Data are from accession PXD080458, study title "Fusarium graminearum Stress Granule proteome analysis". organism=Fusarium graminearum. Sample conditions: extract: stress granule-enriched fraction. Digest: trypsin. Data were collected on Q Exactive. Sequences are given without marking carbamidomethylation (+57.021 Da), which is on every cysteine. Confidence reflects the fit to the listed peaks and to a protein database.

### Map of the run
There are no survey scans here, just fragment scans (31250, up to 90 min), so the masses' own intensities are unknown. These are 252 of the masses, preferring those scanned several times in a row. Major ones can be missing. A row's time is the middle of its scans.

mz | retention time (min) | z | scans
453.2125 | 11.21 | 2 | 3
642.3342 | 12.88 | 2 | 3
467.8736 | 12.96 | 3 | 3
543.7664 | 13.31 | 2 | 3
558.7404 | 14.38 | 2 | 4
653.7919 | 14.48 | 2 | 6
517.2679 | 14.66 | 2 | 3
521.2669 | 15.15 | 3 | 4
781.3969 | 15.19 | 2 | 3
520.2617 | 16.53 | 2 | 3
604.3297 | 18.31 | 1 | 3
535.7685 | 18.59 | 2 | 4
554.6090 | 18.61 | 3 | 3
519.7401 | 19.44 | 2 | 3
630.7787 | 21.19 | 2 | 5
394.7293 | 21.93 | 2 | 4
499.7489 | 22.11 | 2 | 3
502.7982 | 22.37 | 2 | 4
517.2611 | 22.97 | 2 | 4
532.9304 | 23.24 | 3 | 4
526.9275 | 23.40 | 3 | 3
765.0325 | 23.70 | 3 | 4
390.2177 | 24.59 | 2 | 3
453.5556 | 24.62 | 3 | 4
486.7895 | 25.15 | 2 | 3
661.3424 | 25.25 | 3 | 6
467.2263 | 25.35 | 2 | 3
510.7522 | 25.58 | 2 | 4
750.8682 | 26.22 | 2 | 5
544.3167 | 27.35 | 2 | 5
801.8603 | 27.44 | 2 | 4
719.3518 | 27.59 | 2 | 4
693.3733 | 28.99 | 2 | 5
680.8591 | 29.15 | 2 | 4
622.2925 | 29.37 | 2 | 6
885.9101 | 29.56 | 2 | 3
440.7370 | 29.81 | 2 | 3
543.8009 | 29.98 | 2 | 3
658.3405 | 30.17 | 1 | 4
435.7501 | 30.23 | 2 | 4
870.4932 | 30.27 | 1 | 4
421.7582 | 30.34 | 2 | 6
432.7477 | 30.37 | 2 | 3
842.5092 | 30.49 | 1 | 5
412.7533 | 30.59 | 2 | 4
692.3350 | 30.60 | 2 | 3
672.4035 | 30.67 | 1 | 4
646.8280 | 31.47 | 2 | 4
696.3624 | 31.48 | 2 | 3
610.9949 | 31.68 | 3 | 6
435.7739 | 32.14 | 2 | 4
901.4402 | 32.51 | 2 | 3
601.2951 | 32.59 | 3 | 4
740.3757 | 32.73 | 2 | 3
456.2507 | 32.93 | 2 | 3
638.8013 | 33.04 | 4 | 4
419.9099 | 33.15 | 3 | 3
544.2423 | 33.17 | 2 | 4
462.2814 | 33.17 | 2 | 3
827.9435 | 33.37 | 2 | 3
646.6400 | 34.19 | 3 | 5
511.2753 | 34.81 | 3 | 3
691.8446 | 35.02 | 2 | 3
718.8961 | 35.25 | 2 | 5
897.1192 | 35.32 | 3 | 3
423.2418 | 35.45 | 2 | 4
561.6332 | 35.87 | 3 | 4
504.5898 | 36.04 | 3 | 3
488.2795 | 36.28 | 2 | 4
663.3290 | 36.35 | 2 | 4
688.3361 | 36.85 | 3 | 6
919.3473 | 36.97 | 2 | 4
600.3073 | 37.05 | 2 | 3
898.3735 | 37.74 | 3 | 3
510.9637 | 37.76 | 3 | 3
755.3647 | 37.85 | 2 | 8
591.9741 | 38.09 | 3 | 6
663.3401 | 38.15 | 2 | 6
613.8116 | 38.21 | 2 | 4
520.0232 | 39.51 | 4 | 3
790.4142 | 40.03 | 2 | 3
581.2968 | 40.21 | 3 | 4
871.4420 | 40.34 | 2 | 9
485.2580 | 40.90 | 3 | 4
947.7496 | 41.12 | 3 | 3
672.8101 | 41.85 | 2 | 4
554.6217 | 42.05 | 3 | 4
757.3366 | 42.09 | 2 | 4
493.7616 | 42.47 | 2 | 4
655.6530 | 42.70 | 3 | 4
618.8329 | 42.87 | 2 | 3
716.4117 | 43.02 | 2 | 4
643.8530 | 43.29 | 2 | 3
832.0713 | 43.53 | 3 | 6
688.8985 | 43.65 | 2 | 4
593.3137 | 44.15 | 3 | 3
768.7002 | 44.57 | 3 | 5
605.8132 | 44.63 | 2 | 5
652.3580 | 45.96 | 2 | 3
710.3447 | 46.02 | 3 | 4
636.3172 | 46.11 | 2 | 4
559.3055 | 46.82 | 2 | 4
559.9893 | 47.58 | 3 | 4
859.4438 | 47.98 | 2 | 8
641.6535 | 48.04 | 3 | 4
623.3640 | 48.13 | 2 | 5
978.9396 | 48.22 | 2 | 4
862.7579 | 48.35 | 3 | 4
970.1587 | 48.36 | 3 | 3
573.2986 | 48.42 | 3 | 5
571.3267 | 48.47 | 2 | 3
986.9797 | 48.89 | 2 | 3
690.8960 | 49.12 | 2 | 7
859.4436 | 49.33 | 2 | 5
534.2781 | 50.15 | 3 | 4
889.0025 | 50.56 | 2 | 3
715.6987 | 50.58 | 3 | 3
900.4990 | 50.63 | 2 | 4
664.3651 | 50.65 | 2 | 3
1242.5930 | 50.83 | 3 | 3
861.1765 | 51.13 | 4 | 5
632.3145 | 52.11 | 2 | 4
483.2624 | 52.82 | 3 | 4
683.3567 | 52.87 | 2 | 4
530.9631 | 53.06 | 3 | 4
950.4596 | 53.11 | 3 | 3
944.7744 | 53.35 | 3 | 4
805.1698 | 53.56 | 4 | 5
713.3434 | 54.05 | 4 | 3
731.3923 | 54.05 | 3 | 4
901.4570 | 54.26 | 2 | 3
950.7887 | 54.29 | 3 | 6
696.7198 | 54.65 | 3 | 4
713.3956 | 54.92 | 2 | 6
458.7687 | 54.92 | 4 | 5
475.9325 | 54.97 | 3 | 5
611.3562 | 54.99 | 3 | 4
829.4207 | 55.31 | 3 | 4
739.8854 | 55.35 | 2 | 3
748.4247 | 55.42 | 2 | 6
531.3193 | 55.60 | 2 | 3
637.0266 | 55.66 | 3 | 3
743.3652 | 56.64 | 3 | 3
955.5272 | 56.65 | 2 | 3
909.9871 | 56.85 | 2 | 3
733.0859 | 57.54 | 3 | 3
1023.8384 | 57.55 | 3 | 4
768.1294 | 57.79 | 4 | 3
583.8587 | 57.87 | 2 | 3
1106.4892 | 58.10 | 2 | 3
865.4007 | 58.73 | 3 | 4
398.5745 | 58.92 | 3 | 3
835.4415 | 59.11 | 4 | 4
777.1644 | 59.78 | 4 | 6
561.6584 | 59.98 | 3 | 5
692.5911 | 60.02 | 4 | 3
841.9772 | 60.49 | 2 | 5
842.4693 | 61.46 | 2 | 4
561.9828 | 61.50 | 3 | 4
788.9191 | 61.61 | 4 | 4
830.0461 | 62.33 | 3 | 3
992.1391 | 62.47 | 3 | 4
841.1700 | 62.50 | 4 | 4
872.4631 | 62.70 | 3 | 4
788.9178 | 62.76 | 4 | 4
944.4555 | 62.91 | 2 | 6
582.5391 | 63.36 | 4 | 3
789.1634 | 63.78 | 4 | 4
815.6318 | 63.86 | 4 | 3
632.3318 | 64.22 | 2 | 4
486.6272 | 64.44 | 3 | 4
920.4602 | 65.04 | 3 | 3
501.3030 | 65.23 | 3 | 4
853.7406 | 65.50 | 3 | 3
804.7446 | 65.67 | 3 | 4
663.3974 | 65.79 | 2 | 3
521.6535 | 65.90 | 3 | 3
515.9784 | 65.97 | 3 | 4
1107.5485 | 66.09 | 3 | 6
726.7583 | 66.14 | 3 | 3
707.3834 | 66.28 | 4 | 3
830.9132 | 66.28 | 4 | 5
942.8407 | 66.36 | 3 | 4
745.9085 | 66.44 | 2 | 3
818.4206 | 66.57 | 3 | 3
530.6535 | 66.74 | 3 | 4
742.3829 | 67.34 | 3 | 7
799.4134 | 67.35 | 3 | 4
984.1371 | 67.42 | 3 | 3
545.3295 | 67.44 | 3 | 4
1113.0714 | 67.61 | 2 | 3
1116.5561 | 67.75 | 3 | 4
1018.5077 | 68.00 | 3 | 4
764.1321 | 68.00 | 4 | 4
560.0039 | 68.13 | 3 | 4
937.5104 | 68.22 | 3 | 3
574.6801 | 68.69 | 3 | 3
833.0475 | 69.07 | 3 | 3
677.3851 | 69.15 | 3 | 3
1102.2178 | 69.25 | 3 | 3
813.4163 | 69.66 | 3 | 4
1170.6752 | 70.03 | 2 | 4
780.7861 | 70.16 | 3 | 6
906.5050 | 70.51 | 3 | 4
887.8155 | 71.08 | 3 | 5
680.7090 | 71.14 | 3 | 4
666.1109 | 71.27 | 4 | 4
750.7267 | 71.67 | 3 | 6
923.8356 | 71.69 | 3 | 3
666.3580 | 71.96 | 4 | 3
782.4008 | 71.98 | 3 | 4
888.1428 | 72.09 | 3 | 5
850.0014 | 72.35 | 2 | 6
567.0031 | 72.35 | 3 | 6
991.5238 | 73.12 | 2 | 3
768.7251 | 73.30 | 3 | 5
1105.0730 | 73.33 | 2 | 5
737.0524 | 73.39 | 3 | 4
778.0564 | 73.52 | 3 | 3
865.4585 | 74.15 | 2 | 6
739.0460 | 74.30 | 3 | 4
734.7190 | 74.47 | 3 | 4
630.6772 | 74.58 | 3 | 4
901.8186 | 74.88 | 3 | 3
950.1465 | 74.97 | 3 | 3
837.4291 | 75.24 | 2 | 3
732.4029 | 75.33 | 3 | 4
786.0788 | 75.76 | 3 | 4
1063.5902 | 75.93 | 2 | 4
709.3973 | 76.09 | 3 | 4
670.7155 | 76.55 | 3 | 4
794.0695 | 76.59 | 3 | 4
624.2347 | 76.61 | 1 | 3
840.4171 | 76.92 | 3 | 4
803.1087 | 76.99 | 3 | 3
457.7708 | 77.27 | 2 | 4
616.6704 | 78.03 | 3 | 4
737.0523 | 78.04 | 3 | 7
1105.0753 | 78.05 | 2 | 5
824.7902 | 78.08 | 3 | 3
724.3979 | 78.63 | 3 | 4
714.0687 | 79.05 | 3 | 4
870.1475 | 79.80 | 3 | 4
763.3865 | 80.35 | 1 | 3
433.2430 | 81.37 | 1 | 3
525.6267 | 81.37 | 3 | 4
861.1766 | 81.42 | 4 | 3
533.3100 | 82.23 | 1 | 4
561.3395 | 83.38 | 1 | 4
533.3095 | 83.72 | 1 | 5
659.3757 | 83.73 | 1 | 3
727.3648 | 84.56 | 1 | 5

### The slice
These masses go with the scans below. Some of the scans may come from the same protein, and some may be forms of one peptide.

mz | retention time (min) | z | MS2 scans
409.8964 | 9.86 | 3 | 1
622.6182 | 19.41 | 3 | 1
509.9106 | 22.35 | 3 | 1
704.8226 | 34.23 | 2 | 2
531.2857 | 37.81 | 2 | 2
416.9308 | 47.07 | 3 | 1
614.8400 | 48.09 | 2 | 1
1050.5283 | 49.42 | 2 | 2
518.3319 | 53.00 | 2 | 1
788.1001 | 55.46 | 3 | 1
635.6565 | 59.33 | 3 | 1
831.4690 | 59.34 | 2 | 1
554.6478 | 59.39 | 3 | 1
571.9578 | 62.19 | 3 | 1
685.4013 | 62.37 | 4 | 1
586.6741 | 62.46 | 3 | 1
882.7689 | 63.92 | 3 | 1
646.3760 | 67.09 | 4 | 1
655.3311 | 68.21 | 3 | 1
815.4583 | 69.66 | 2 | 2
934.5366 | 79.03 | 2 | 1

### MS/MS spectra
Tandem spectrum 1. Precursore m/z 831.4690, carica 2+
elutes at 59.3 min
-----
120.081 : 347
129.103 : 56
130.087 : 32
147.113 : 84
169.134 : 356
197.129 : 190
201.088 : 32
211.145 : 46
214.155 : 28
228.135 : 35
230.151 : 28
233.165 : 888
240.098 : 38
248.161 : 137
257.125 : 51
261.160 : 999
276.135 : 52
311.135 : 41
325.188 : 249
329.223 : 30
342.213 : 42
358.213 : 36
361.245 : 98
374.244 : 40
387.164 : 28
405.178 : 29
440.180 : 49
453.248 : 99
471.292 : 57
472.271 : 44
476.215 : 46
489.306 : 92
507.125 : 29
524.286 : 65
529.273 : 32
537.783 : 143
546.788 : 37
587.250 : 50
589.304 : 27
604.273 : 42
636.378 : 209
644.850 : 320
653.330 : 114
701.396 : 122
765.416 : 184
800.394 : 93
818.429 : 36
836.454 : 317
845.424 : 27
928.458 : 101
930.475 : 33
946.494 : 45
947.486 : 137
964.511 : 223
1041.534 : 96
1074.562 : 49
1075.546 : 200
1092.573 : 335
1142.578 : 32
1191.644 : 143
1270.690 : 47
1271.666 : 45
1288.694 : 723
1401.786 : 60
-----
Candidate: FLLPVQQAEFQLTK
Confidence in the match: very strong
Runners-up: none
Annotated peaks: 120.08 = imm(F), 129.10 = y(1)-H2O, 130.09 = y(1)-NH3, 147.11 = y(1), 169.13 = PV-CO internal, 197.13 = PV internal, 201.09 = AE internal, 211.15 = LP internal, 228.14 = VQ internal, 230.15 = y(2)-H2O, 233.17 = a(2), 248.16 = y(2), 257.13 = QQ internal, 261.16 = b(2), 276.14 = FQ internal, 325.19 = PVQ internal, 361.25 = y(3), 374.24 = b(3), 387.16 = EFQ-H2O internal, 405.18 = EFQ internal, 453.25 = PVQQ internal, 471.29 = b(4), 472.27 = y(4)-NH3, 476.22 = QAEF internal, 489.31 = y(4), 524.29 = PVQQA internal, 537.78 = y(9)-H2O(2+), 546.79 = y(9)(2+), 636.38 = y(5), 644.85 = y(11)(2+), 653.33 = PVQQAE internal, 701.40 = y(12)(2+), 765.42 = y(6), 836.45 = y(7), 946.49 = y(8)-H2O, 947.49 = y(8)-NH3, 964.51 = y(8), 1074.56 = y(9)-H2O, 1075.55 = y(9)-NH3, 1092.57 = y(9), 1191.64 = y(10), 1270.69 = y(11)-H2O, 1271.67 = y(11)-NH3, 1288.69 = y(11), 1401.79 = y(12)

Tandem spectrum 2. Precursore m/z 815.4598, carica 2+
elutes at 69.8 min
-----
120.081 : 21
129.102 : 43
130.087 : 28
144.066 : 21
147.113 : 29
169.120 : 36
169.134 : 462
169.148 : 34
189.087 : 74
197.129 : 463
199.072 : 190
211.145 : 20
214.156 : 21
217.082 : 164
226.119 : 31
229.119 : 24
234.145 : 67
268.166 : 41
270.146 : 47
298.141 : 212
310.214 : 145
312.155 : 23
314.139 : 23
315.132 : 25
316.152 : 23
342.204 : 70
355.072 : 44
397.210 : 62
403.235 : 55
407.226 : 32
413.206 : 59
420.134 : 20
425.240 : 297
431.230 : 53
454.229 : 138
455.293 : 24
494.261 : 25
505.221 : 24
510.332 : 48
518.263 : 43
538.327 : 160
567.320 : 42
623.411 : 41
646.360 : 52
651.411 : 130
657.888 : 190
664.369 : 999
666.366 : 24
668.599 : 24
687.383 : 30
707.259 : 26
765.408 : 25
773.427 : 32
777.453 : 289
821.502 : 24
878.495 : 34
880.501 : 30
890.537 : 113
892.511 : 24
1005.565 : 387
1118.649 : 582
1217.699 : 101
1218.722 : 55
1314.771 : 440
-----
Candidate: DTVPVLDLLPLGYSK
Confidence in the match: very strong
Runners-up: none
Annotated peaks: 129.10 = y(1)-H2O, 130.09 = y(1)-NH3, 147.11 = y(1), 169.13 = VP-CO internal, 189.09 = a(2), 197.13 = VP internal, 199.07 = b(2)-H2O, 211.15 = LP internal, 217.08 = b(2), 229.12 = LD internal, 234.15 = y(2), 268.17 = PLG internal, 298.14 = b(3)-H2O, 310.21 = PVL internal, 316.15 = b(3), 342.20 = LDL internal, 397.21 = y(3), 413.21 = b(4), 425.24 = PVLD internal, 431.23 = PLGY internal, 454.23 = y(4), 494.26 = b(5)-H2O, 518.26 = PLGYS internal, 538.33 = PVLDL internal, 567.32 = y(5), 646.36 = y(6)-H2O, 651.41 = PVLDLL internal, 657.89 = y(12)(2+), 664.37 = y(6), 777.45 = y(7), 890.54 = y(8), 1005.57 = y(9), 1118.65 = y(10), 1314.77 = y(12)

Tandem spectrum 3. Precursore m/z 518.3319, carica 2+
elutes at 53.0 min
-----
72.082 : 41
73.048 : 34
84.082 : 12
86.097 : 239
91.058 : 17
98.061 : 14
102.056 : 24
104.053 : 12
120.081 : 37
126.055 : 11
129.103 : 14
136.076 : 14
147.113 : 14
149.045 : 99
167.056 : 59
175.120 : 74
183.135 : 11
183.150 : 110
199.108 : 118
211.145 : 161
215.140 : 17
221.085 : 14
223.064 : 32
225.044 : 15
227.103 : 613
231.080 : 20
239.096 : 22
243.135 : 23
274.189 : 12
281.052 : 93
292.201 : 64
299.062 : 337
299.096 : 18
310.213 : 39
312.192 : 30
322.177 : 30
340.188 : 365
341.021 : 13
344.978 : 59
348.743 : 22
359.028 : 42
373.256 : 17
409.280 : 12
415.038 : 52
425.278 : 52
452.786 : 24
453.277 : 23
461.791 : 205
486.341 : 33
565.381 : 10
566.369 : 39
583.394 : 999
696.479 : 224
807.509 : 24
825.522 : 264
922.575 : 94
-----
Candidate: LPEIPLVVR
Confidence in the match: very strong
Runners-up: none
Annotated peaks: 72.08 = imm(V), 86.10 = imm(L/I), 102.06 = imm(E), 175.12 = y(1), 183.15 = a(2), 199.11 = PE-CO internal, 211.15 = b(2), 215.14 = EI-CO internal, 227.10 = PE internal, 243.14 = EI internal, 274.19 = y(2), 292.20 = y(5)(2+), 310.21 = PLV internal, 312.19 = a(3), 322.18 = b(3)-H2O, 340.19 = b(3), 348.74 = y(6)(2+), 373.26 = y(3), 409.28 = PLVV internal, 425.28 = a(4), 452.79 = y(8)-H2O(2+), 453.28 = b(4), 461.79 = y(8)(2+), 486.34 = y(4), 566.37 = y(5)-NH3, 583.39 = y(5), 696.48 = y(6), 807.51 = y(7)-H2O, 825.52 = y(7), 922.58 = y(8)

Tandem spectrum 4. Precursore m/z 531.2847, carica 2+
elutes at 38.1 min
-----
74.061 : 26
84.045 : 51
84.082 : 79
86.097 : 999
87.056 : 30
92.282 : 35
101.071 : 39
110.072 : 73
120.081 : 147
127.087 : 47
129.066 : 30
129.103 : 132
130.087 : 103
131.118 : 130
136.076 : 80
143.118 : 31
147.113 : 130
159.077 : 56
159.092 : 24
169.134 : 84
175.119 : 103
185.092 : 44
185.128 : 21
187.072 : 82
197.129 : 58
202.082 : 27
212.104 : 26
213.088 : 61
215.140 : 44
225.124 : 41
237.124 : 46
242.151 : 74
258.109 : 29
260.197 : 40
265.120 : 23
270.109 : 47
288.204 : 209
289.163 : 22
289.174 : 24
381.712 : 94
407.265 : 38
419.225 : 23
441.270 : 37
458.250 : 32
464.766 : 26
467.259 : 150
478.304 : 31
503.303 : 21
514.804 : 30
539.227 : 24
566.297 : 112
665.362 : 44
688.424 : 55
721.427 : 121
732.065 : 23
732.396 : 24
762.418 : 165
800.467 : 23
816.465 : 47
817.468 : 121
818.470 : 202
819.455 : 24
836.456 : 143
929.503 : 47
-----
Candidate: ADIPVFSNAK
Confidence in the match: strong
Runners-up: none
Annotated peaks: 84.08 = imm(K-NH3), 86.10 = imm(L/I), 87.06 = imm(N), 120.08 = imm(F), 129.10 = y(1)-H2O, 130.09 = y(1)-NH3, 147.11 = y(1), 159.08 = a(2), 187.07 = b(2), 381.71 = y(7)(2+), 419.23 = y(4), 566.30 = y(5), 665.36 = y(6), 762.42 = y(7)

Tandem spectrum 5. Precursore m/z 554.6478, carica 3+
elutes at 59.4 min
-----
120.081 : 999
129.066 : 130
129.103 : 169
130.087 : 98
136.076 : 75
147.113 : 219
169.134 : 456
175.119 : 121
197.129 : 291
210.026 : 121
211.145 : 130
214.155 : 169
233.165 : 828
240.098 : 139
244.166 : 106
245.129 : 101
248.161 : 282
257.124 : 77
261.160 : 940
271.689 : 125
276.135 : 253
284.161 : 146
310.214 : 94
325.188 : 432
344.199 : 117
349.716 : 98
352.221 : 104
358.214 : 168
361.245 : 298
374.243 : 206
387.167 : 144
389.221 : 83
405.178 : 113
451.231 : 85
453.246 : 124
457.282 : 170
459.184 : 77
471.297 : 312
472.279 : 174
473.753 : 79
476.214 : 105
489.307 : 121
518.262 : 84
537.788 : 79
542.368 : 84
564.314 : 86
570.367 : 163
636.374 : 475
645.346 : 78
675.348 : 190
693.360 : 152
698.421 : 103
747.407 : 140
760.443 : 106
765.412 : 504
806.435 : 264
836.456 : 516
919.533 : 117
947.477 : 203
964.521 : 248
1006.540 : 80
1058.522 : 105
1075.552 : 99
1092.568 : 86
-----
The same neutral mass as scan 1, in a different charge state and at about the same time. Shared peaks include scan 1's y(2), y(3), y(4), y(5), y(6), y(7), y(8) and y(9).
Candidate: FLLPVQQAEFQLTK
Confidence in the match: very strong
Runners-up: none
Annotated peaks: 120.08 = imm(F), 129.10 = y(1)-H2O, 130.09 = y(1)-NH3, 147.11 = y(1), 169.13 = PV-CO internal, 197.13 = PV internal, 211.15 = LP internal, 233.17 = a(2), 248.16 = y(2), 257.12 = QQ internal, 261.16 = b(2), 276.14 = FQ internal, 310.21 = LPV internal, 325.19 = PVQ internal, 361.25 = y(3), 374.24 = b(3), 387.17 = EFQ-H2O internal, 389.22 = FQL internal, 405.18 = EFQ internal, 453.25 = PVQQ internal, 471.30 = b(4), 472.28 = y(4)-NH3, 473.75 = y(8)-H2O(2+), 476.21 = QAEF internal, 489.31 = y(4), 518.26 = EFQL internal, 537.79 = y(9)-H2O(2+), 542.37 = a(5), 570.37 = b(5), 636.37 = y(5), 698.42 = b(6), 747.41 = y(6)-H2O, 765.41 = y(6), 836.46 = y(7), 947.48 = y(8)-NH3, 964.52 = y(8), 1075.55 = y(9)-NH3, 1092.57 = y(9)

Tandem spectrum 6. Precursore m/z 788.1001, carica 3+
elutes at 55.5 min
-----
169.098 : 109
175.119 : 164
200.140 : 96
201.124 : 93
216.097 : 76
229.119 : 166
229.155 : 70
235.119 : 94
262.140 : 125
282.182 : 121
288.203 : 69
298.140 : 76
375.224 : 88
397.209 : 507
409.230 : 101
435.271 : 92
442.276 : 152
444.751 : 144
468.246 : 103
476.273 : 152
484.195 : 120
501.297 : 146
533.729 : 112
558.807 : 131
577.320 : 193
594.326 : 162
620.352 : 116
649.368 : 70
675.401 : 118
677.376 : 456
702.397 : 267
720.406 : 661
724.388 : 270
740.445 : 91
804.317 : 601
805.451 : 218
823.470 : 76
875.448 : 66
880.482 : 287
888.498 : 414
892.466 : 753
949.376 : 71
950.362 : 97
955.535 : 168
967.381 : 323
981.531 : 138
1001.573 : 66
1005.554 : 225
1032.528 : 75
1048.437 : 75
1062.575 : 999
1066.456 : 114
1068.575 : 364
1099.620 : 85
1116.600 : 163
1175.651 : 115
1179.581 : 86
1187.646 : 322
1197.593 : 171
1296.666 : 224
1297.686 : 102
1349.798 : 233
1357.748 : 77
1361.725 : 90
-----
Candidate: HPILSTAPAIDAIGISQGGQFLR
Confidence in the match: very strong
Runners-up: none
Annotated peaks: 169.10 = AP internal, 175.12 = y(1), 201.12 = LS internal, 216.10 = SQ internal, 229.12 = ID internal, 235.12 = b(2), 282.18 = PAI internal, 288.20 = y(2), 397.21 = PAID internal, 409.23 = b(8)(2+), 435.27 = y(3), 444.75 = b(9)(2+), 468.25 = PAIDA internal, 501.30 = b(10)(2+), 558.81 = b(11)(2+), 594.33 = b(12)(2+), 620.35 = y(5), 649.37 = b(6), 677.38 = y(6), 702.40 = b(7)-H2O, 720.41 = b(7), 875.45 = y(8)-NH3, 888.50 = b(9), 892.47 = y(8), 1001.57 = b(10), 1005.55 = y(9), 1062.58 = y(10), 1116.60 = b(11), 1175.65 = y(11), 1187.65 = b(12), 1357.75 = b(14), 1361.73 = y(13)

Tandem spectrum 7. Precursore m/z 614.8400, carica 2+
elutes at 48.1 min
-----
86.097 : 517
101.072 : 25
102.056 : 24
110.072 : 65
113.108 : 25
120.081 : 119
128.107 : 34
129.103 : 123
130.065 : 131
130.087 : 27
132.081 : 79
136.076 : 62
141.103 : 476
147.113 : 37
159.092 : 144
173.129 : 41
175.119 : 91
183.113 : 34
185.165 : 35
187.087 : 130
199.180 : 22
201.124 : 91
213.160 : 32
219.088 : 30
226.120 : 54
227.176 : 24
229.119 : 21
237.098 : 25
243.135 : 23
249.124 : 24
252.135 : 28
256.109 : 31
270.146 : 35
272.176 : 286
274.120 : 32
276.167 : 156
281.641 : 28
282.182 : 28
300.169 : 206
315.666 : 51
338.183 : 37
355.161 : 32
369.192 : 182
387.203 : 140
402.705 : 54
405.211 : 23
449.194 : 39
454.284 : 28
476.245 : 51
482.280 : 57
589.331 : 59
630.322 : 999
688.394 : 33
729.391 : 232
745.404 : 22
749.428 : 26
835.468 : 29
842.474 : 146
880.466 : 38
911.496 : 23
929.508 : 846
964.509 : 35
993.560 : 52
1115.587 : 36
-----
Candidate: LWSLVPQETR
Confidence in the match: very strong
Runners-up: none
Annotated peaks: 86.10 = imm(L/I), 101.07 = imm(Q), 102.06 = imm(E), 159.09 = imm(W), 173.13 = SL-CO internal, 175.12 = y(1), 183.11 = SL-H2O internal, 185.17 = LV-CO internal, 201.12 = SL internal, 213.16 = LV internal, 226.12 = PQ internal, 256.11 = WS-H2O internal, 272.18 = a(2), 274.12 = WS internal, 276.17 = y(2), 300.17 = b(2), 315.67 = y(5)(2+), 355.16 = PQE internal, 369.19 = b(3)-H2O, 387.20 = b(3), 405.21 = y(3), 482.28 = b(4)-H2O, 630.32 = y(5), 729.39 = y(6), 842.47 = y(7), 911.50 = y(8)-H2O, 929.51 = y(8), 1115.59 = y(9)

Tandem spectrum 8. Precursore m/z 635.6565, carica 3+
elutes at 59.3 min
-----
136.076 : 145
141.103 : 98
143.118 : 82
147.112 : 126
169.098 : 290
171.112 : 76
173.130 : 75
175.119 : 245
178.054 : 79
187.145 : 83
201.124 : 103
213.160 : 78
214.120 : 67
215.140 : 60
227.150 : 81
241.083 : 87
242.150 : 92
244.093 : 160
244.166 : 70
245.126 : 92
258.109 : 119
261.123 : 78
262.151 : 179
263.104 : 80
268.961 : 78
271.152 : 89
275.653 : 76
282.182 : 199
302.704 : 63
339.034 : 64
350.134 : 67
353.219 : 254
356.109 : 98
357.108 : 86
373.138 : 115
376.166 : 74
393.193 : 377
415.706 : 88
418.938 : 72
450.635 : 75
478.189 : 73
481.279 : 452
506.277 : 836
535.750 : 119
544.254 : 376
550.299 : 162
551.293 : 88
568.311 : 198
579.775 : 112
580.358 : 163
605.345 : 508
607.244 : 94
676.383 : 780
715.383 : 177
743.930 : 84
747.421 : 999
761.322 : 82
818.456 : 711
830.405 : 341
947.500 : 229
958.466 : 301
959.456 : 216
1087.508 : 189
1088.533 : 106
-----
Candidate: PAIAQSFDQEAAAVLMSR
Confidence in the match: very strong
Runners-up: none
Annotated peaks: 141.10 = a(2), 143.12 = AV-CO internal, 169.10 = b(2), 171.11 = AV internal, 175.12 = y(1), 213.16 = VL internal, 214.12 = AAA internal, 242.15 = AAV internal, 244.09 = DQ internal, 245.13 = y(2)-NH3, 258.11 = QE internal, 262.15 = y(2), 263.10 = FD internal, 282.18 = b(3), 350.13 = SFD internal, 353.22 = b(4), 373.14 = DQE internal, 376.17 = y(3)-NH3, 393.19 = y(3), 481.28 = b(5), 506.28 = y(4), 550.30 = b(6)-H2O, 568.31 = b(6), 605.35 = y(5), 676.38 = y(6), 715.38 = b(7), 747.42 = y(7), 818.46 = y(8), 830.41 = b(8), 947.50 = y(9), 958.47 = b(9), 1087.51 = b(10)

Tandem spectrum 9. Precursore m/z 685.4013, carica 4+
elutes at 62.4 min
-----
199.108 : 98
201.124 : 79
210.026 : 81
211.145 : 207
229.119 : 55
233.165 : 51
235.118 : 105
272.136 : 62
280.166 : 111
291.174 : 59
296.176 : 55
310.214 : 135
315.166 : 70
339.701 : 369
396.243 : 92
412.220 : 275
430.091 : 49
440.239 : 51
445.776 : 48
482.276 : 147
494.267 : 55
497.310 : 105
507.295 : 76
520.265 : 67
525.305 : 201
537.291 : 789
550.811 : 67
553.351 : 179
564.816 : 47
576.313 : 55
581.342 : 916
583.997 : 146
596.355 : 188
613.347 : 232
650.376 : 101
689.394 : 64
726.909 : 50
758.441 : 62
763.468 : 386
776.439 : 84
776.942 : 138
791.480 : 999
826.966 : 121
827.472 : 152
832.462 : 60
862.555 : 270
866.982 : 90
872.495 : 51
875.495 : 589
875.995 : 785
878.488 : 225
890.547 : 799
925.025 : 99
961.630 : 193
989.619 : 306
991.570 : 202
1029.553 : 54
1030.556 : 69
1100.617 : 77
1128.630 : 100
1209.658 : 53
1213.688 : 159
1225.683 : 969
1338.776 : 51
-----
Candidate: RDPLVPLVVPTVNLPHLDLIPHQR
Confidence in the match: very strong
Runners-up: none
Annotated peaks: 199.11 = PT internal, 201.12 = TV internal, 211.15 = PL internal, 229.12 = LD internal, 235.12 = PH internal, 272.14 = b(2), 291.17 = b(5)(2+), 310.21 = PLV internal, 315.17 = TVN internal, 339.70 = b(6)(2+), 396.24 = b(7)(2+), 412.22 = PTVN internal, 440.24 = y(3), 445.78 = b(8)(2+), 482.28 = b(4), 520.27 = y(4)-NH3, 525.31 = PTVNL internal, 537.29 = y(4), 553.35 = a(5), 564.82 = y(9)(2+), 576.31 = PHLDL internal, 581.34 = b(5), 584.00 = y(15)(3+), 613.35 = y(10)(2+), 650.38 = y(5), 726.91 = y(12)(2+), 763.47 = y(6), 776.44 = y(13)(2+), 776.94 = y(13)(2+) isotope, 791.48 = b(7), 826.97 = y(14)(2+), 827.47 = y(14)(2+) isotope, 862.56 = a(8), 866.98 = y(15)-NH3(2+), 875.50 = y(15)(2+), 876.00 = y(15)(2+) isotope, 878.49 = y(7), 890.55 = b(8), 925.03 = y(16)(2+), 989.62 = b(9), 991.57 = y(8), 1128.63 = y(9), 1225.68 = y(10), 1338.78 = y(11)

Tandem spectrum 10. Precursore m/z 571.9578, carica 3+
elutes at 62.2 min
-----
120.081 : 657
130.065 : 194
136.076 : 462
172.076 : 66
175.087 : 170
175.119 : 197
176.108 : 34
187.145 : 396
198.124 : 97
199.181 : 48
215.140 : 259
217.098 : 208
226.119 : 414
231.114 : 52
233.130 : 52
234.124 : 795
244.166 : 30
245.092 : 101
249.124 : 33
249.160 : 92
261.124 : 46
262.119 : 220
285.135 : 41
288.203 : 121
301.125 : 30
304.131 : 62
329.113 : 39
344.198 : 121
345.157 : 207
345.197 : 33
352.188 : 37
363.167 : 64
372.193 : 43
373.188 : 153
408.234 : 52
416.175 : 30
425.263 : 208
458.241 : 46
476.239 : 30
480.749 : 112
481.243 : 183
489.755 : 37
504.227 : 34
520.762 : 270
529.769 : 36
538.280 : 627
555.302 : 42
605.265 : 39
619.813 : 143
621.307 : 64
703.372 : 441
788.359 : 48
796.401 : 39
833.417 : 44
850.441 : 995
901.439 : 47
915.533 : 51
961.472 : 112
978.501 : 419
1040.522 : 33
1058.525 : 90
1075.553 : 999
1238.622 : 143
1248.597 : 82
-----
Candidate: NFTLYPQFMFHLR
Confidence in the match: very strong
Runners-up: none
Annotated peaks: 120.08 = imm(F), 136.08 = imm(Y), 175.12 = y(1), 187.15 = TL-CO internal, 198.12 = PQ-CO internal, 215.14 = TL internal, 226.12 = PQ internal, 231.11 = FT-H2O internal, 233.13 = YP-CO internal, 234.12 = a(2), 245.09 = b(2)-NH3, 249.12 = FT internal, 261.12 = YP internal, 262.12 = b(2), 285.14 = FH internal, 288.20 = y(2), 345.16 = b(3)-H2O, 352.19 = y(5)(2+), 363.17 = b(3), 373.19 = PQF internal, 408.23 = y(3)-NH3, 416.18 = MFH internal, 425.26 = y(3), 458.24 = b(4)-H2O, 481.24 = y(7)-NH3(2+), 489.76 = y(7)(2+), 504.23 = PQFM internal, 529.77 = y(8)-NH3(2+), 538.28 = y(8)(2+), 555.30 = y(4)-NH3, 619.81 = y(9)(2+), 621.31 = b(5)-H2O, 703.37 = y(5), 788.36 = PQFMFH internal, 833.42 = y(6)-NH3, 850.44 = y(6), 961.47 = y(7)-NH3, 978.50 = y(7), 1058.53 = y(8)-NH3, 1075.55 = y(8), 1238.62 = y(9)

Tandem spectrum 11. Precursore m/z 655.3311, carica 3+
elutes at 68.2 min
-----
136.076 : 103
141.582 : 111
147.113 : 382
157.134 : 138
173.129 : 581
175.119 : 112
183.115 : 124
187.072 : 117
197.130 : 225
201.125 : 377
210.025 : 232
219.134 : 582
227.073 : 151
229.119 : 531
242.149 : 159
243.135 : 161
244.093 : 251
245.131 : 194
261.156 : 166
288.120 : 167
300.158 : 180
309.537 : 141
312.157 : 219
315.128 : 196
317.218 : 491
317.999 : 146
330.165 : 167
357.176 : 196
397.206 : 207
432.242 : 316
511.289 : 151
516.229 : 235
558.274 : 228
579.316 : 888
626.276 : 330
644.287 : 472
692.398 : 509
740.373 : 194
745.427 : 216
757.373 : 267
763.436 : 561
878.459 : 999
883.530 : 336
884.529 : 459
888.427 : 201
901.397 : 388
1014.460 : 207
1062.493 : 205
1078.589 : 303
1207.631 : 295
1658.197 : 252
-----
Candidate: unassigned
A peptide near this m/z would explain some peaks: IDTADQIESLDALFNGIK, charge 3, m/z 655.01; its peaks: 147.11 = y(1), 229.12 = b(2), 317.22 = y(3), 330.17 = b(3), 516.23 = b(5), 644.29 = b(6), 757.37 = b(7)

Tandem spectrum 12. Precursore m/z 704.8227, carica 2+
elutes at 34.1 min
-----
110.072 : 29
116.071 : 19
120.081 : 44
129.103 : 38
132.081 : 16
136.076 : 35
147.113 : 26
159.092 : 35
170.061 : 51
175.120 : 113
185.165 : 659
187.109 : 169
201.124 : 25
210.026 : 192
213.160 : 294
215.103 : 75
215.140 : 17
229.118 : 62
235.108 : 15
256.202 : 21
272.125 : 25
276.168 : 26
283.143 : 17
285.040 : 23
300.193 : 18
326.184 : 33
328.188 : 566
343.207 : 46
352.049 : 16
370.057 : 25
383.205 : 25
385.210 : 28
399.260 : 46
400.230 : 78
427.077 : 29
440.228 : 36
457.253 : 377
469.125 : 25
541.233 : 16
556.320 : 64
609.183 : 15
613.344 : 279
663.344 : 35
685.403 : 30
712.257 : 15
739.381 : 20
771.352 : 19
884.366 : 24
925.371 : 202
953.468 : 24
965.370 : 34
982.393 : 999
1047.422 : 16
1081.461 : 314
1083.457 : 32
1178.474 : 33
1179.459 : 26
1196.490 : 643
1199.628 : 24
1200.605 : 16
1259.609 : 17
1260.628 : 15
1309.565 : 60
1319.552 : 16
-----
Candidate: no reliable match

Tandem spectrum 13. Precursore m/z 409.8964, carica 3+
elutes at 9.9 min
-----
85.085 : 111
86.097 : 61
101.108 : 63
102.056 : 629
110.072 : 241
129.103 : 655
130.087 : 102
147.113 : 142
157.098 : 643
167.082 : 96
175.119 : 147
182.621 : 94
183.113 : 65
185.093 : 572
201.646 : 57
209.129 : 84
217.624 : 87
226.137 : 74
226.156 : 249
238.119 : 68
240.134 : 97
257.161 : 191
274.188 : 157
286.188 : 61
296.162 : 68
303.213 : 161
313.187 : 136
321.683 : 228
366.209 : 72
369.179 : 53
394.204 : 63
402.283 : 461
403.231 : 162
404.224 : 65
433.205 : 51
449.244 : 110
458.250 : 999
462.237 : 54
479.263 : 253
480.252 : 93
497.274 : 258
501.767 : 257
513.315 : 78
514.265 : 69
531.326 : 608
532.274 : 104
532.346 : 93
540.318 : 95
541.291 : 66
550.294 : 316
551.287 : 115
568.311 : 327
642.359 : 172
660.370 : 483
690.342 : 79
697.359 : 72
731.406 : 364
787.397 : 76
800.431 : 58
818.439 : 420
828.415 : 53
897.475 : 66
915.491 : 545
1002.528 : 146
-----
Candidate: KPSPSAEEVRK
Confidence in the match: very strong
Runners-up: none
Annotated peaks: 101.11 = a(1), 102.06 = imm(E), 129.10 = y(1)-H2O, 130.09 = y(1)-NH3, 147.11 = y(1), 157.10 = b(3)(2+), 167.08 = PS-H2O internal, 185.09 = PS internal, 201.65 = y(3)(2+), 209.13 = b(2)-NH3, 226.16 = b(2), 240.13 = b(5)-H2O(2+), 257.16 = y(4)-H2O(2+), 286.19 = y(2)-NH3, 296.16 = b(3)-NH3, 303.21 = y(2), 313.19 = b(3), 321.68 = y(5)-H2O(2+), 366.21 = y(6)(2+), 369.18 = PSPS internal, 402.28 = y(3), 404.22 = parent-NH3(3+), 449.24 = y(8)-H2O(2+), 458.25 = y(8)(2+), 479.26 = b(5)-H2O, 497.27 = b(5), 501.77 = y(9)(2+), 513.32 = y(4)-H2O, 514.27 = EEVR internal, 531.33 = y(4), 540.32 = a(6), 541.29 = b(10)(2+), 550.29 = y(10)(2+), 551.29 = b(6)-NH3, 568.31 = b(6), 642.36 = y(5)-H2O, 660.37 = y(5), 697.36 = b(7), 731.41 = y(6), 800.43 = y(7)-H2O, 818.44 = y(7), 897.48 = y(8)-H2O, 915.49 = y(8), 1002.53 = y(9)

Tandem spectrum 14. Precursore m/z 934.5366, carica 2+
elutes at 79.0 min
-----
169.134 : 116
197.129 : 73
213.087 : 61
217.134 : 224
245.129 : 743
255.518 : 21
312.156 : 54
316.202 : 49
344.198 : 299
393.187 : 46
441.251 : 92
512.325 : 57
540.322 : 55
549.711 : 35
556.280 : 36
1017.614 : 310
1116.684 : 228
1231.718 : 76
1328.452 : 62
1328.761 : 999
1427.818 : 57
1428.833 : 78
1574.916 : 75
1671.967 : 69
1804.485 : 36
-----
Candidate: unassigned

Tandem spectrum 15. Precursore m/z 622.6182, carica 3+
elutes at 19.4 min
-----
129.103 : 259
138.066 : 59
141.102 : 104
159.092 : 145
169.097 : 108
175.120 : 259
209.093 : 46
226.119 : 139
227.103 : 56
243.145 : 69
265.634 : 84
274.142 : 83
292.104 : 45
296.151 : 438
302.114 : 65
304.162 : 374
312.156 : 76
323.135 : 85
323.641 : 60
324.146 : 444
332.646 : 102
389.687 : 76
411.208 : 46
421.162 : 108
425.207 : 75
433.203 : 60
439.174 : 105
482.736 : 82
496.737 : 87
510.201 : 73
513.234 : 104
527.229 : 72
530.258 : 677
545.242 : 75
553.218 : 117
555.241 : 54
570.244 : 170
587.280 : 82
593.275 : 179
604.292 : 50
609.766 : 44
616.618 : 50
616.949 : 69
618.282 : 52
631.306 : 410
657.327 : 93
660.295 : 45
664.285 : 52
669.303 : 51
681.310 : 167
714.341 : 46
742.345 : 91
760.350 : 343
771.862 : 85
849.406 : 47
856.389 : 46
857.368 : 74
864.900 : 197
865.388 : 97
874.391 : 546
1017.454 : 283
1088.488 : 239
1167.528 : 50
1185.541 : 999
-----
Candidate: no confident match

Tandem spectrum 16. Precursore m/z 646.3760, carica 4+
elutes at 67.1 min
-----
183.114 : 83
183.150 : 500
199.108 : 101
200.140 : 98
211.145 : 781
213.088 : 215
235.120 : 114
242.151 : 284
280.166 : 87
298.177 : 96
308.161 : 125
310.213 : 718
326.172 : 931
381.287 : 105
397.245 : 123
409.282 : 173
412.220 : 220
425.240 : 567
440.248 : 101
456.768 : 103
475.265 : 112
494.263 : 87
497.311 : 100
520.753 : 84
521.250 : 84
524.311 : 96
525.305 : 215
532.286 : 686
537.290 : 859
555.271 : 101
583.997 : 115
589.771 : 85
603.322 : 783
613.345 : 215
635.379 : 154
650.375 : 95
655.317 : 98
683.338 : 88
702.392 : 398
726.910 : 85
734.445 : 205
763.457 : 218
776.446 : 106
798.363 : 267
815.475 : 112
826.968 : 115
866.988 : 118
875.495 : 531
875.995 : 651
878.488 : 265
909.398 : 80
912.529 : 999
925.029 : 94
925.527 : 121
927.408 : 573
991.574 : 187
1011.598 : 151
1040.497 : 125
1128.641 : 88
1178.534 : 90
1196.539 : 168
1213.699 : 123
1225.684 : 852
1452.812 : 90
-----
Relative to scan 9, the neutral mass is about 156.10 Da lighter. Shared peaks include that scan's y(10), y(10)(2+), y(12)(2+), y(13)(2+), y(14)(2+), y(15)(2+), y(15)(3+) and y(16)(2+). Moved by the same mass: that scan's b(4) to 326.17 (b(3) here), b(5) to 425.24 (b(4) here), b(7) to 635.38 (b(6) here), b(8) to 734.45 (b(7) here).
Candidate: DPLVPLVVPTVNLPHLDLIPHQR
Confidence in the match: very strong
Runners-up: none
Annotated peaks: 213.09 = b(2), 298.18 = a(3), 308.16 = b(3)-H2O, 310.21 = PLV internal, 326.17 = b(3), 397.25 = a(4), 409.28 = VPLV internal, 412.22 = PTVN internal, 425.24 = b(4), 525.31 = PTVNL internal, 537.29 = y(4), 584.00 = y(15)(3+), 613.35 = y(10)(2+), 635.38 = b(6), 650.38 = y(5), 726.91 = y(12)(2+), 734.45 = b(7), 763.46 = y(6), 776.45 = y(13)(2+), 826.97 = y(14)(2+), 866.99 = y(15)-NH3(2+), 875.50 = y(15)(2+), 876.00 = y(15)(2+) isotope, 878.49 = y(7), 925.03 = y(16)(2+), 925.53 = y(16)(2+) isotope, 991.57 = y(8), 1128.64 = y(9), 1225.68 = y(10), 1452.81 = y(12)

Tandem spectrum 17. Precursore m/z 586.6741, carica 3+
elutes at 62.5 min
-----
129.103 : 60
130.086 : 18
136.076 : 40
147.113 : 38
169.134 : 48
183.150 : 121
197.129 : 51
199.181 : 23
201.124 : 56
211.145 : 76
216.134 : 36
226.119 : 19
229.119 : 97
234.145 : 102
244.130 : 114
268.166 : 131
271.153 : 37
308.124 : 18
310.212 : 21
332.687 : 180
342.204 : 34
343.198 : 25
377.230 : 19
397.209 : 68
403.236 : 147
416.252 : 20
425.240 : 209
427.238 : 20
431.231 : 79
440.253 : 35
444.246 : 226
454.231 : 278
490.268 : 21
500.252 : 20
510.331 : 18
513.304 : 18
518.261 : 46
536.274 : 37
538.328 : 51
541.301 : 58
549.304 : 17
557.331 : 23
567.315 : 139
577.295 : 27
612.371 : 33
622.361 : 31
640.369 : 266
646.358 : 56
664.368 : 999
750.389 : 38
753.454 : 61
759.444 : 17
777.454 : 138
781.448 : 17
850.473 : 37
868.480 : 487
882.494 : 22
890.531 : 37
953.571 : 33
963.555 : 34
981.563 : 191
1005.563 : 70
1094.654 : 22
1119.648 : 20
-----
Against scan 2, the neutral mass is about 128.10 Da heavier. Recurring here: scan 2's y(2), y(3), y(4), y(5), y(6), y(7), y(8) and y(9). Moved by the same mass: scan 2's b(3) to 444.25 (b(4) here), b(4) to 541.30 (b(5) here).
Candidate: KDTVPVLDLLPLGYSK
Confidence in the match: very strong
Runners-up: none
Annotated peaks: 129.10 = y(1)-H2O, 130.09 = y(1)-NH3, 136.08 = imm(Y), 147.11 = y(1), 169.13 = VP-CO internal, 183.15 = LP-CO internal, 197.13 = VP internal, 201.12 = TV internal, 211.15 = LP internal, 216.13 = a(2), 226.12 = b(2)-H2O, 229.12 = LD internal, 234.15 = y(2), 244.13 = b(2), 268.17 = PLG internal, 271.15 = b(5)(2+), 308.12 = GYS internal, 310.21 = PVL internal, 332.69 = y(6)(2+), 342.20 = LDL internal, 377.23 = b(7)(2+), 397.21 = y(3), 416.25 = a(4), 425.24 = PVLD internal, 431.23 = PLGY internal, 444.25 = b(4), 454.23 = y(4), 513.30 = a(5), 518.26 = PLGYS internal, 538.33 = PVLDL internal, 541.30 = b(5), 549.30 = y(5)-H2O, 567.32 = y(5), 612.37 = a(6), 622.36 = b(6)-H2O, 640.37 = b(6), 646.36 = y(6)-H2O, 664.37 = y(6), 753.45 = b(7), 759.44 = y(7)-H2O, 777.45 = y(7), 850.47 = b(8)-H2O, 868.48 = b(8), 890.53 = y(8), 953.57 = a(9), 963.56 = b(9)-H2O, 981.56 = b(9), 1005.56 = y(9), 1094.65 = b(10)

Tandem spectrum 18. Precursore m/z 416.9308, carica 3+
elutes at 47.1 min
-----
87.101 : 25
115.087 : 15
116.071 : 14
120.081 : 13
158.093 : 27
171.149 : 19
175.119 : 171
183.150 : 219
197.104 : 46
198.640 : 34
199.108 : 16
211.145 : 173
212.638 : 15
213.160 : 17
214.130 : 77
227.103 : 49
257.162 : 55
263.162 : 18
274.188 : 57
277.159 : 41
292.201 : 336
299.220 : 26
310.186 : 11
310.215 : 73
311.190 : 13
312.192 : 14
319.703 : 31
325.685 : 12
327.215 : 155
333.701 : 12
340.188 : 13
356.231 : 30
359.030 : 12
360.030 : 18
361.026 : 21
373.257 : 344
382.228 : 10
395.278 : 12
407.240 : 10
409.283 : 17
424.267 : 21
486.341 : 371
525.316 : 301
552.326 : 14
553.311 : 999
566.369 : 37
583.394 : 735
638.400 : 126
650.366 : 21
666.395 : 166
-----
Against scan 3, this peptide measures about 213.12 Da heavier. Recurring here: scan 3's y(1), y(2), y(3), y(4), y(5) and y(5)(2+). Shifted by that mass: that scan's b(2) to 424.27 (b(4) here), b(3) to 553.31 (b(5) here), b(4) to 666.40 (b(6) here).
Candidate: GRLPEIPLVVR
Confidence in the match: very strong
Runners-up: none
Annotated peaks: 158.09 = y(1)-NH3, 175.12 = y(1), 183.15 = LP-CO internal, 197.10 = b(2)-NH3, 199.11 = PE-CO internal, 211.15 = LP internal, 212.64 = b(4)(2+), 213.16 = LV internal, 214.13 = b(2), 227.10 = PE internal, 257.16 = y(2)-NH3, 274.19 = y(2), 277.16 = b(5)(2+), 292.20 = y(5)(2+), 299.22 = a(3), 310.19 = b(3)-NH3, 310.22 = PLV internal, 327.22 = b(3), 333.70 = b(6)(2+), 340.19 = LPE internal, 356.23 = y(3)-NH3, 373.26 = y(3), 382.23 = b(7)(2+), 407.24 = b(4)-NH3, 409.28 = PLVV internal, 424.27 = b(4), 486.34 = y(4), 525.32 = a(5), 553.31 = b(5), 566.37 = y(5)-NH3, 583.39 = y(5), 638.40 = a(6), 666.40 = b(6)

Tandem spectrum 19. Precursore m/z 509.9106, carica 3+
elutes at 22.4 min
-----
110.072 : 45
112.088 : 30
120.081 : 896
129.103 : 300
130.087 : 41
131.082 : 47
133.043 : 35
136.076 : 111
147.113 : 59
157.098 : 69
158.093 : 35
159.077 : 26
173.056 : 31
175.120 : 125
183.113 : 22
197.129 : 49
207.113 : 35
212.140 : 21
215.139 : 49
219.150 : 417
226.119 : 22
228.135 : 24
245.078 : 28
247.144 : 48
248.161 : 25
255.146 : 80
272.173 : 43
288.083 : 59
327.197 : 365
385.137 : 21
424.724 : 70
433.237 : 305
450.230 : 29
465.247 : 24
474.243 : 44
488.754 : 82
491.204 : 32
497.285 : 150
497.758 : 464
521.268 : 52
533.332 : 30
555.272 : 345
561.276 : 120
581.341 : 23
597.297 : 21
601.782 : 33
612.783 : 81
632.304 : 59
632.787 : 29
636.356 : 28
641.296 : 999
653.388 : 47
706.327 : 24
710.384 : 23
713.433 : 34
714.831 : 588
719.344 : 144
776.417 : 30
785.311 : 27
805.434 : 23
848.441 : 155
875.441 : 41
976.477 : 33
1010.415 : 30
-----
Candidate: VFGDDEPDRPQPR
Confidence in the match: very strong
Runners-up: none
Annotated peaks: 112.09 = imm(R-NH3), 120.08 = imm(F), 158.09 = y(1)-NH3, 173.06 = GD internal, 175.12 = y(1), 219.15 = a(2), 226.12 = PQ internal, 245.08 = DE internal, 247.14 = b(2), 255.15 = y(2)-NH3, 272.17 = y(2), 288.08 = GDD internal, 327.20 = y(5)(2+), 424.72 = y(7)-NH3(2+), 433.24 = y(7)(2+), 488.75 = y(8)-H2O(2+), 497.29 = y(4), 497.76 = y(8)(2+), 555.27 = y(9)(2+), 612.78 = y(10)(2+), 632.79 = y(11)-NH3(2+), 636.36 = y(5)-NH3, 641.30 = y(11)(2+), 653.39 = y(5), 714.83 = y(12)(2+), 848.44 = y(7)-NH3

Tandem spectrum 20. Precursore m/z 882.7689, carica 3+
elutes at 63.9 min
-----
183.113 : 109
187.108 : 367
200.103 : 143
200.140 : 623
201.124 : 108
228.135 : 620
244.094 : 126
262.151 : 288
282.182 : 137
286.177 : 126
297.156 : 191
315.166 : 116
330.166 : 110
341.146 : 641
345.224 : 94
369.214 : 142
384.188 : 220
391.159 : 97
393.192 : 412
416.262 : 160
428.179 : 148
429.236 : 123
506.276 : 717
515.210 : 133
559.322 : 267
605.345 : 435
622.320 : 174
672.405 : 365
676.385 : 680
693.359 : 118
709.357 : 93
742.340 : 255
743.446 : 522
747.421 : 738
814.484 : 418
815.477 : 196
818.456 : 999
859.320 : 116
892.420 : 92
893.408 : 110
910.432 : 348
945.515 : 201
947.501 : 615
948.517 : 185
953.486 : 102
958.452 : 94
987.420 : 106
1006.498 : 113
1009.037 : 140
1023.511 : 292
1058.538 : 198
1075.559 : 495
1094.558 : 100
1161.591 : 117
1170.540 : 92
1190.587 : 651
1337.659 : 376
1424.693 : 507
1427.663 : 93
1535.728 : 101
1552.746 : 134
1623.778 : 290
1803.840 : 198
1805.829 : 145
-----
Against scan 8, the neutral mass is about 741.34 Da heavier. The peaks in common include scan 8's y(2), y(3), y(4), y(5), y(6), y(7), y(8) and y(9). Shifted by that mass: that scan's b(2) to 910.43 (b(10) here), b(3) to 1023.51 (b(11) here), b(4) to 1094.56 (b(12) here).
Candidate: NLSSPAGDPAIAQSFDQEAAAVLMSR
Confidence in the match: very strong
Runners-up: none
Annotated peaks: 183.11 = LS-H2O internal, 200.10 = AQ internal, 200.14 = a(2), 201.12 = LS internal, 228.14 = b(2), 244.09 = DQ internal, 262.15 = y(2), 282.18 = PAI internal, 297.16 = b(3)-H2O, 315.17 = b(3), 341.15 = PAGD internal, 384.19 = b(4)-H2O, 391.16 = FDQ internal, 393.19 = y(3), 506.28 = y(4), 605.35 = y(5), 676.39 = y(6), 742.34 = b(8), 747.42 = y(7), 818.46 = y(8), 892.42 = b(10)-H2O, 893.41 = b(10)-NH3, 910.43 = b(10), 947.50 = y(9), 1023.51 = b(11), 1058.54 = y(10)-NH3, 1075.56 = y(10), 1094.56 = b(12), 1190.59 = y(11), 1337.66 = y(12), 1424.69 = y(13), 1535.73 = y(14)-NH3, 1552.75 = y(14), 1623.78 = y(15)

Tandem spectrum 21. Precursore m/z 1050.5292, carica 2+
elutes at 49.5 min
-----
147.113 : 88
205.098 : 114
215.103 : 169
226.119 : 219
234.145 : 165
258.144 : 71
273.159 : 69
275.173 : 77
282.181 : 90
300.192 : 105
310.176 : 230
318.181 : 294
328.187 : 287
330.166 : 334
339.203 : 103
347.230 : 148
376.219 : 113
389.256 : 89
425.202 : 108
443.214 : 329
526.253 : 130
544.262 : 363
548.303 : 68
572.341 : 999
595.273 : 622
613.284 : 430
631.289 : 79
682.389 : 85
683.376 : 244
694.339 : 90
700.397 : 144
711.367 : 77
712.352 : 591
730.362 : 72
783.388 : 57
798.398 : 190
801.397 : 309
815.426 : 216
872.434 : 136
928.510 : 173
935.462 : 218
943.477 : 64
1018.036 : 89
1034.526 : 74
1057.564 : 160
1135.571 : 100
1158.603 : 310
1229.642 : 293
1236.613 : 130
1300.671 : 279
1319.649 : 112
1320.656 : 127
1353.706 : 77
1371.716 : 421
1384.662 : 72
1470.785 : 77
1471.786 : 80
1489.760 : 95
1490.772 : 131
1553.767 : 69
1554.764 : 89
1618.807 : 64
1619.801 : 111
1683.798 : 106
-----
Candidate: no reliable match

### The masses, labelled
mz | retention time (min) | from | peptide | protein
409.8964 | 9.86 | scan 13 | KPSPSAEEVRK | Aspartate-semialdehyde dehydrogenase (A0A2H3G509)
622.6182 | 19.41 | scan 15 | unknown | -
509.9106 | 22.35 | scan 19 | VFGDDEPDRPQPR | Aspartate-semialdehyde dehydrogenase (A0A2H3G509)
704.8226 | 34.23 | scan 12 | unknown | -
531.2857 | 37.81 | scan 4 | ADIPVFSNAK | Aspartate-semialdehyde dehydrogenase (A0A2H3G509)
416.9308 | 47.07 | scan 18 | GRLPEIPLVVR | Large ribosomal subunit protein uL15 (A0A2H3GGS3)
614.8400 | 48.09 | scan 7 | LWSLVPQETR | Large ribosomal subunit protein uL15 (A0A2H3GGS3)
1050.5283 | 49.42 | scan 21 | unknown | -
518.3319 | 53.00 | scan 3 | LPEIPLVVR | Large ribosomal subunit protein uL15 (A0A2H3GGS3)
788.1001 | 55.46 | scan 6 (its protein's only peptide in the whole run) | HPILSTAPAIDAIGISQGGQFLR | Palmitoyl-protein thioesterase 1 (A0A2H3HNP3) (rests on one peptide)
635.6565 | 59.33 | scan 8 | PAIAQSFDQEAAAVLMSR | Protein transport protein SEC23 (A0A4U9F280)
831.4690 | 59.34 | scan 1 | FLLPVQQAEFQLTK | Protein transport protein SEC23 (A0A4U9F280)
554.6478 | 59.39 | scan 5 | FLLPVQQAEFQLTK | Protein transport protein SEC23 (A0A4U9F280)
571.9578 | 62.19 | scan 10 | NFTLYPQFMFHLR | Protein transport protein SEC23 (A0A4U9F280)
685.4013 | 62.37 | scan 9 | RDPLVPLVVPTVNLPHLDLIPHQR | Aspartate-semialdehyde dehydrogenase (A0A2H3G509)
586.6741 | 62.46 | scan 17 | KDTVPVLDLLPLGYSK | Large ribosomal subunit protein uL15 (A0A2H3GGS3)
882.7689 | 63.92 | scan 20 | NLSSPAGDPAIAQSFDQEAAAVLMSR | Protein transport protein SEC23 (A0A4U9F280)
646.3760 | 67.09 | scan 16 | DPLVPLVVPTVNLPHLDLIPHQR | Aspartate-semialdehyde dehydrogenase (A0A2H3G509)
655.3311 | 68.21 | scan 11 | unknown | -
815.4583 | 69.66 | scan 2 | DTVPVLDLLPLGYSK | Large ribosomal subunit protein uL15 (A0A2H3GGS3)
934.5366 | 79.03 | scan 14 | unknown | -

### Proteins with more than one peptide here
- Scans 1, 5, 8, 10 and 20: 4 peptides of Protein transport protein SEC23 (FUG_LOCUS511966, A0A4U9F280, Gibberella zeae). These scans cover residues 232-245, 506-531 and 576-588 of its 997 residues.
- Scans 2, 3, 7, 17 and 18: 5 peptides of Large ribosomal subunit protein uL15 (FUG_LOCUS562532, A0A2H3GGS3, Gibberella zeae). These scans cover residues 78-87, 96-111 and 116-126 of its 149 residues.
- Scans 4, 9, 13, 16 and 19: 5 peptides of Aspartate-semialdehyde dehydrogenase (FUG_LOCUS639, A0A2H3G509, Gibberella zeae). These scans cover residues 102-111, 115-138, 262-272 and 296-308 of its 364 residues.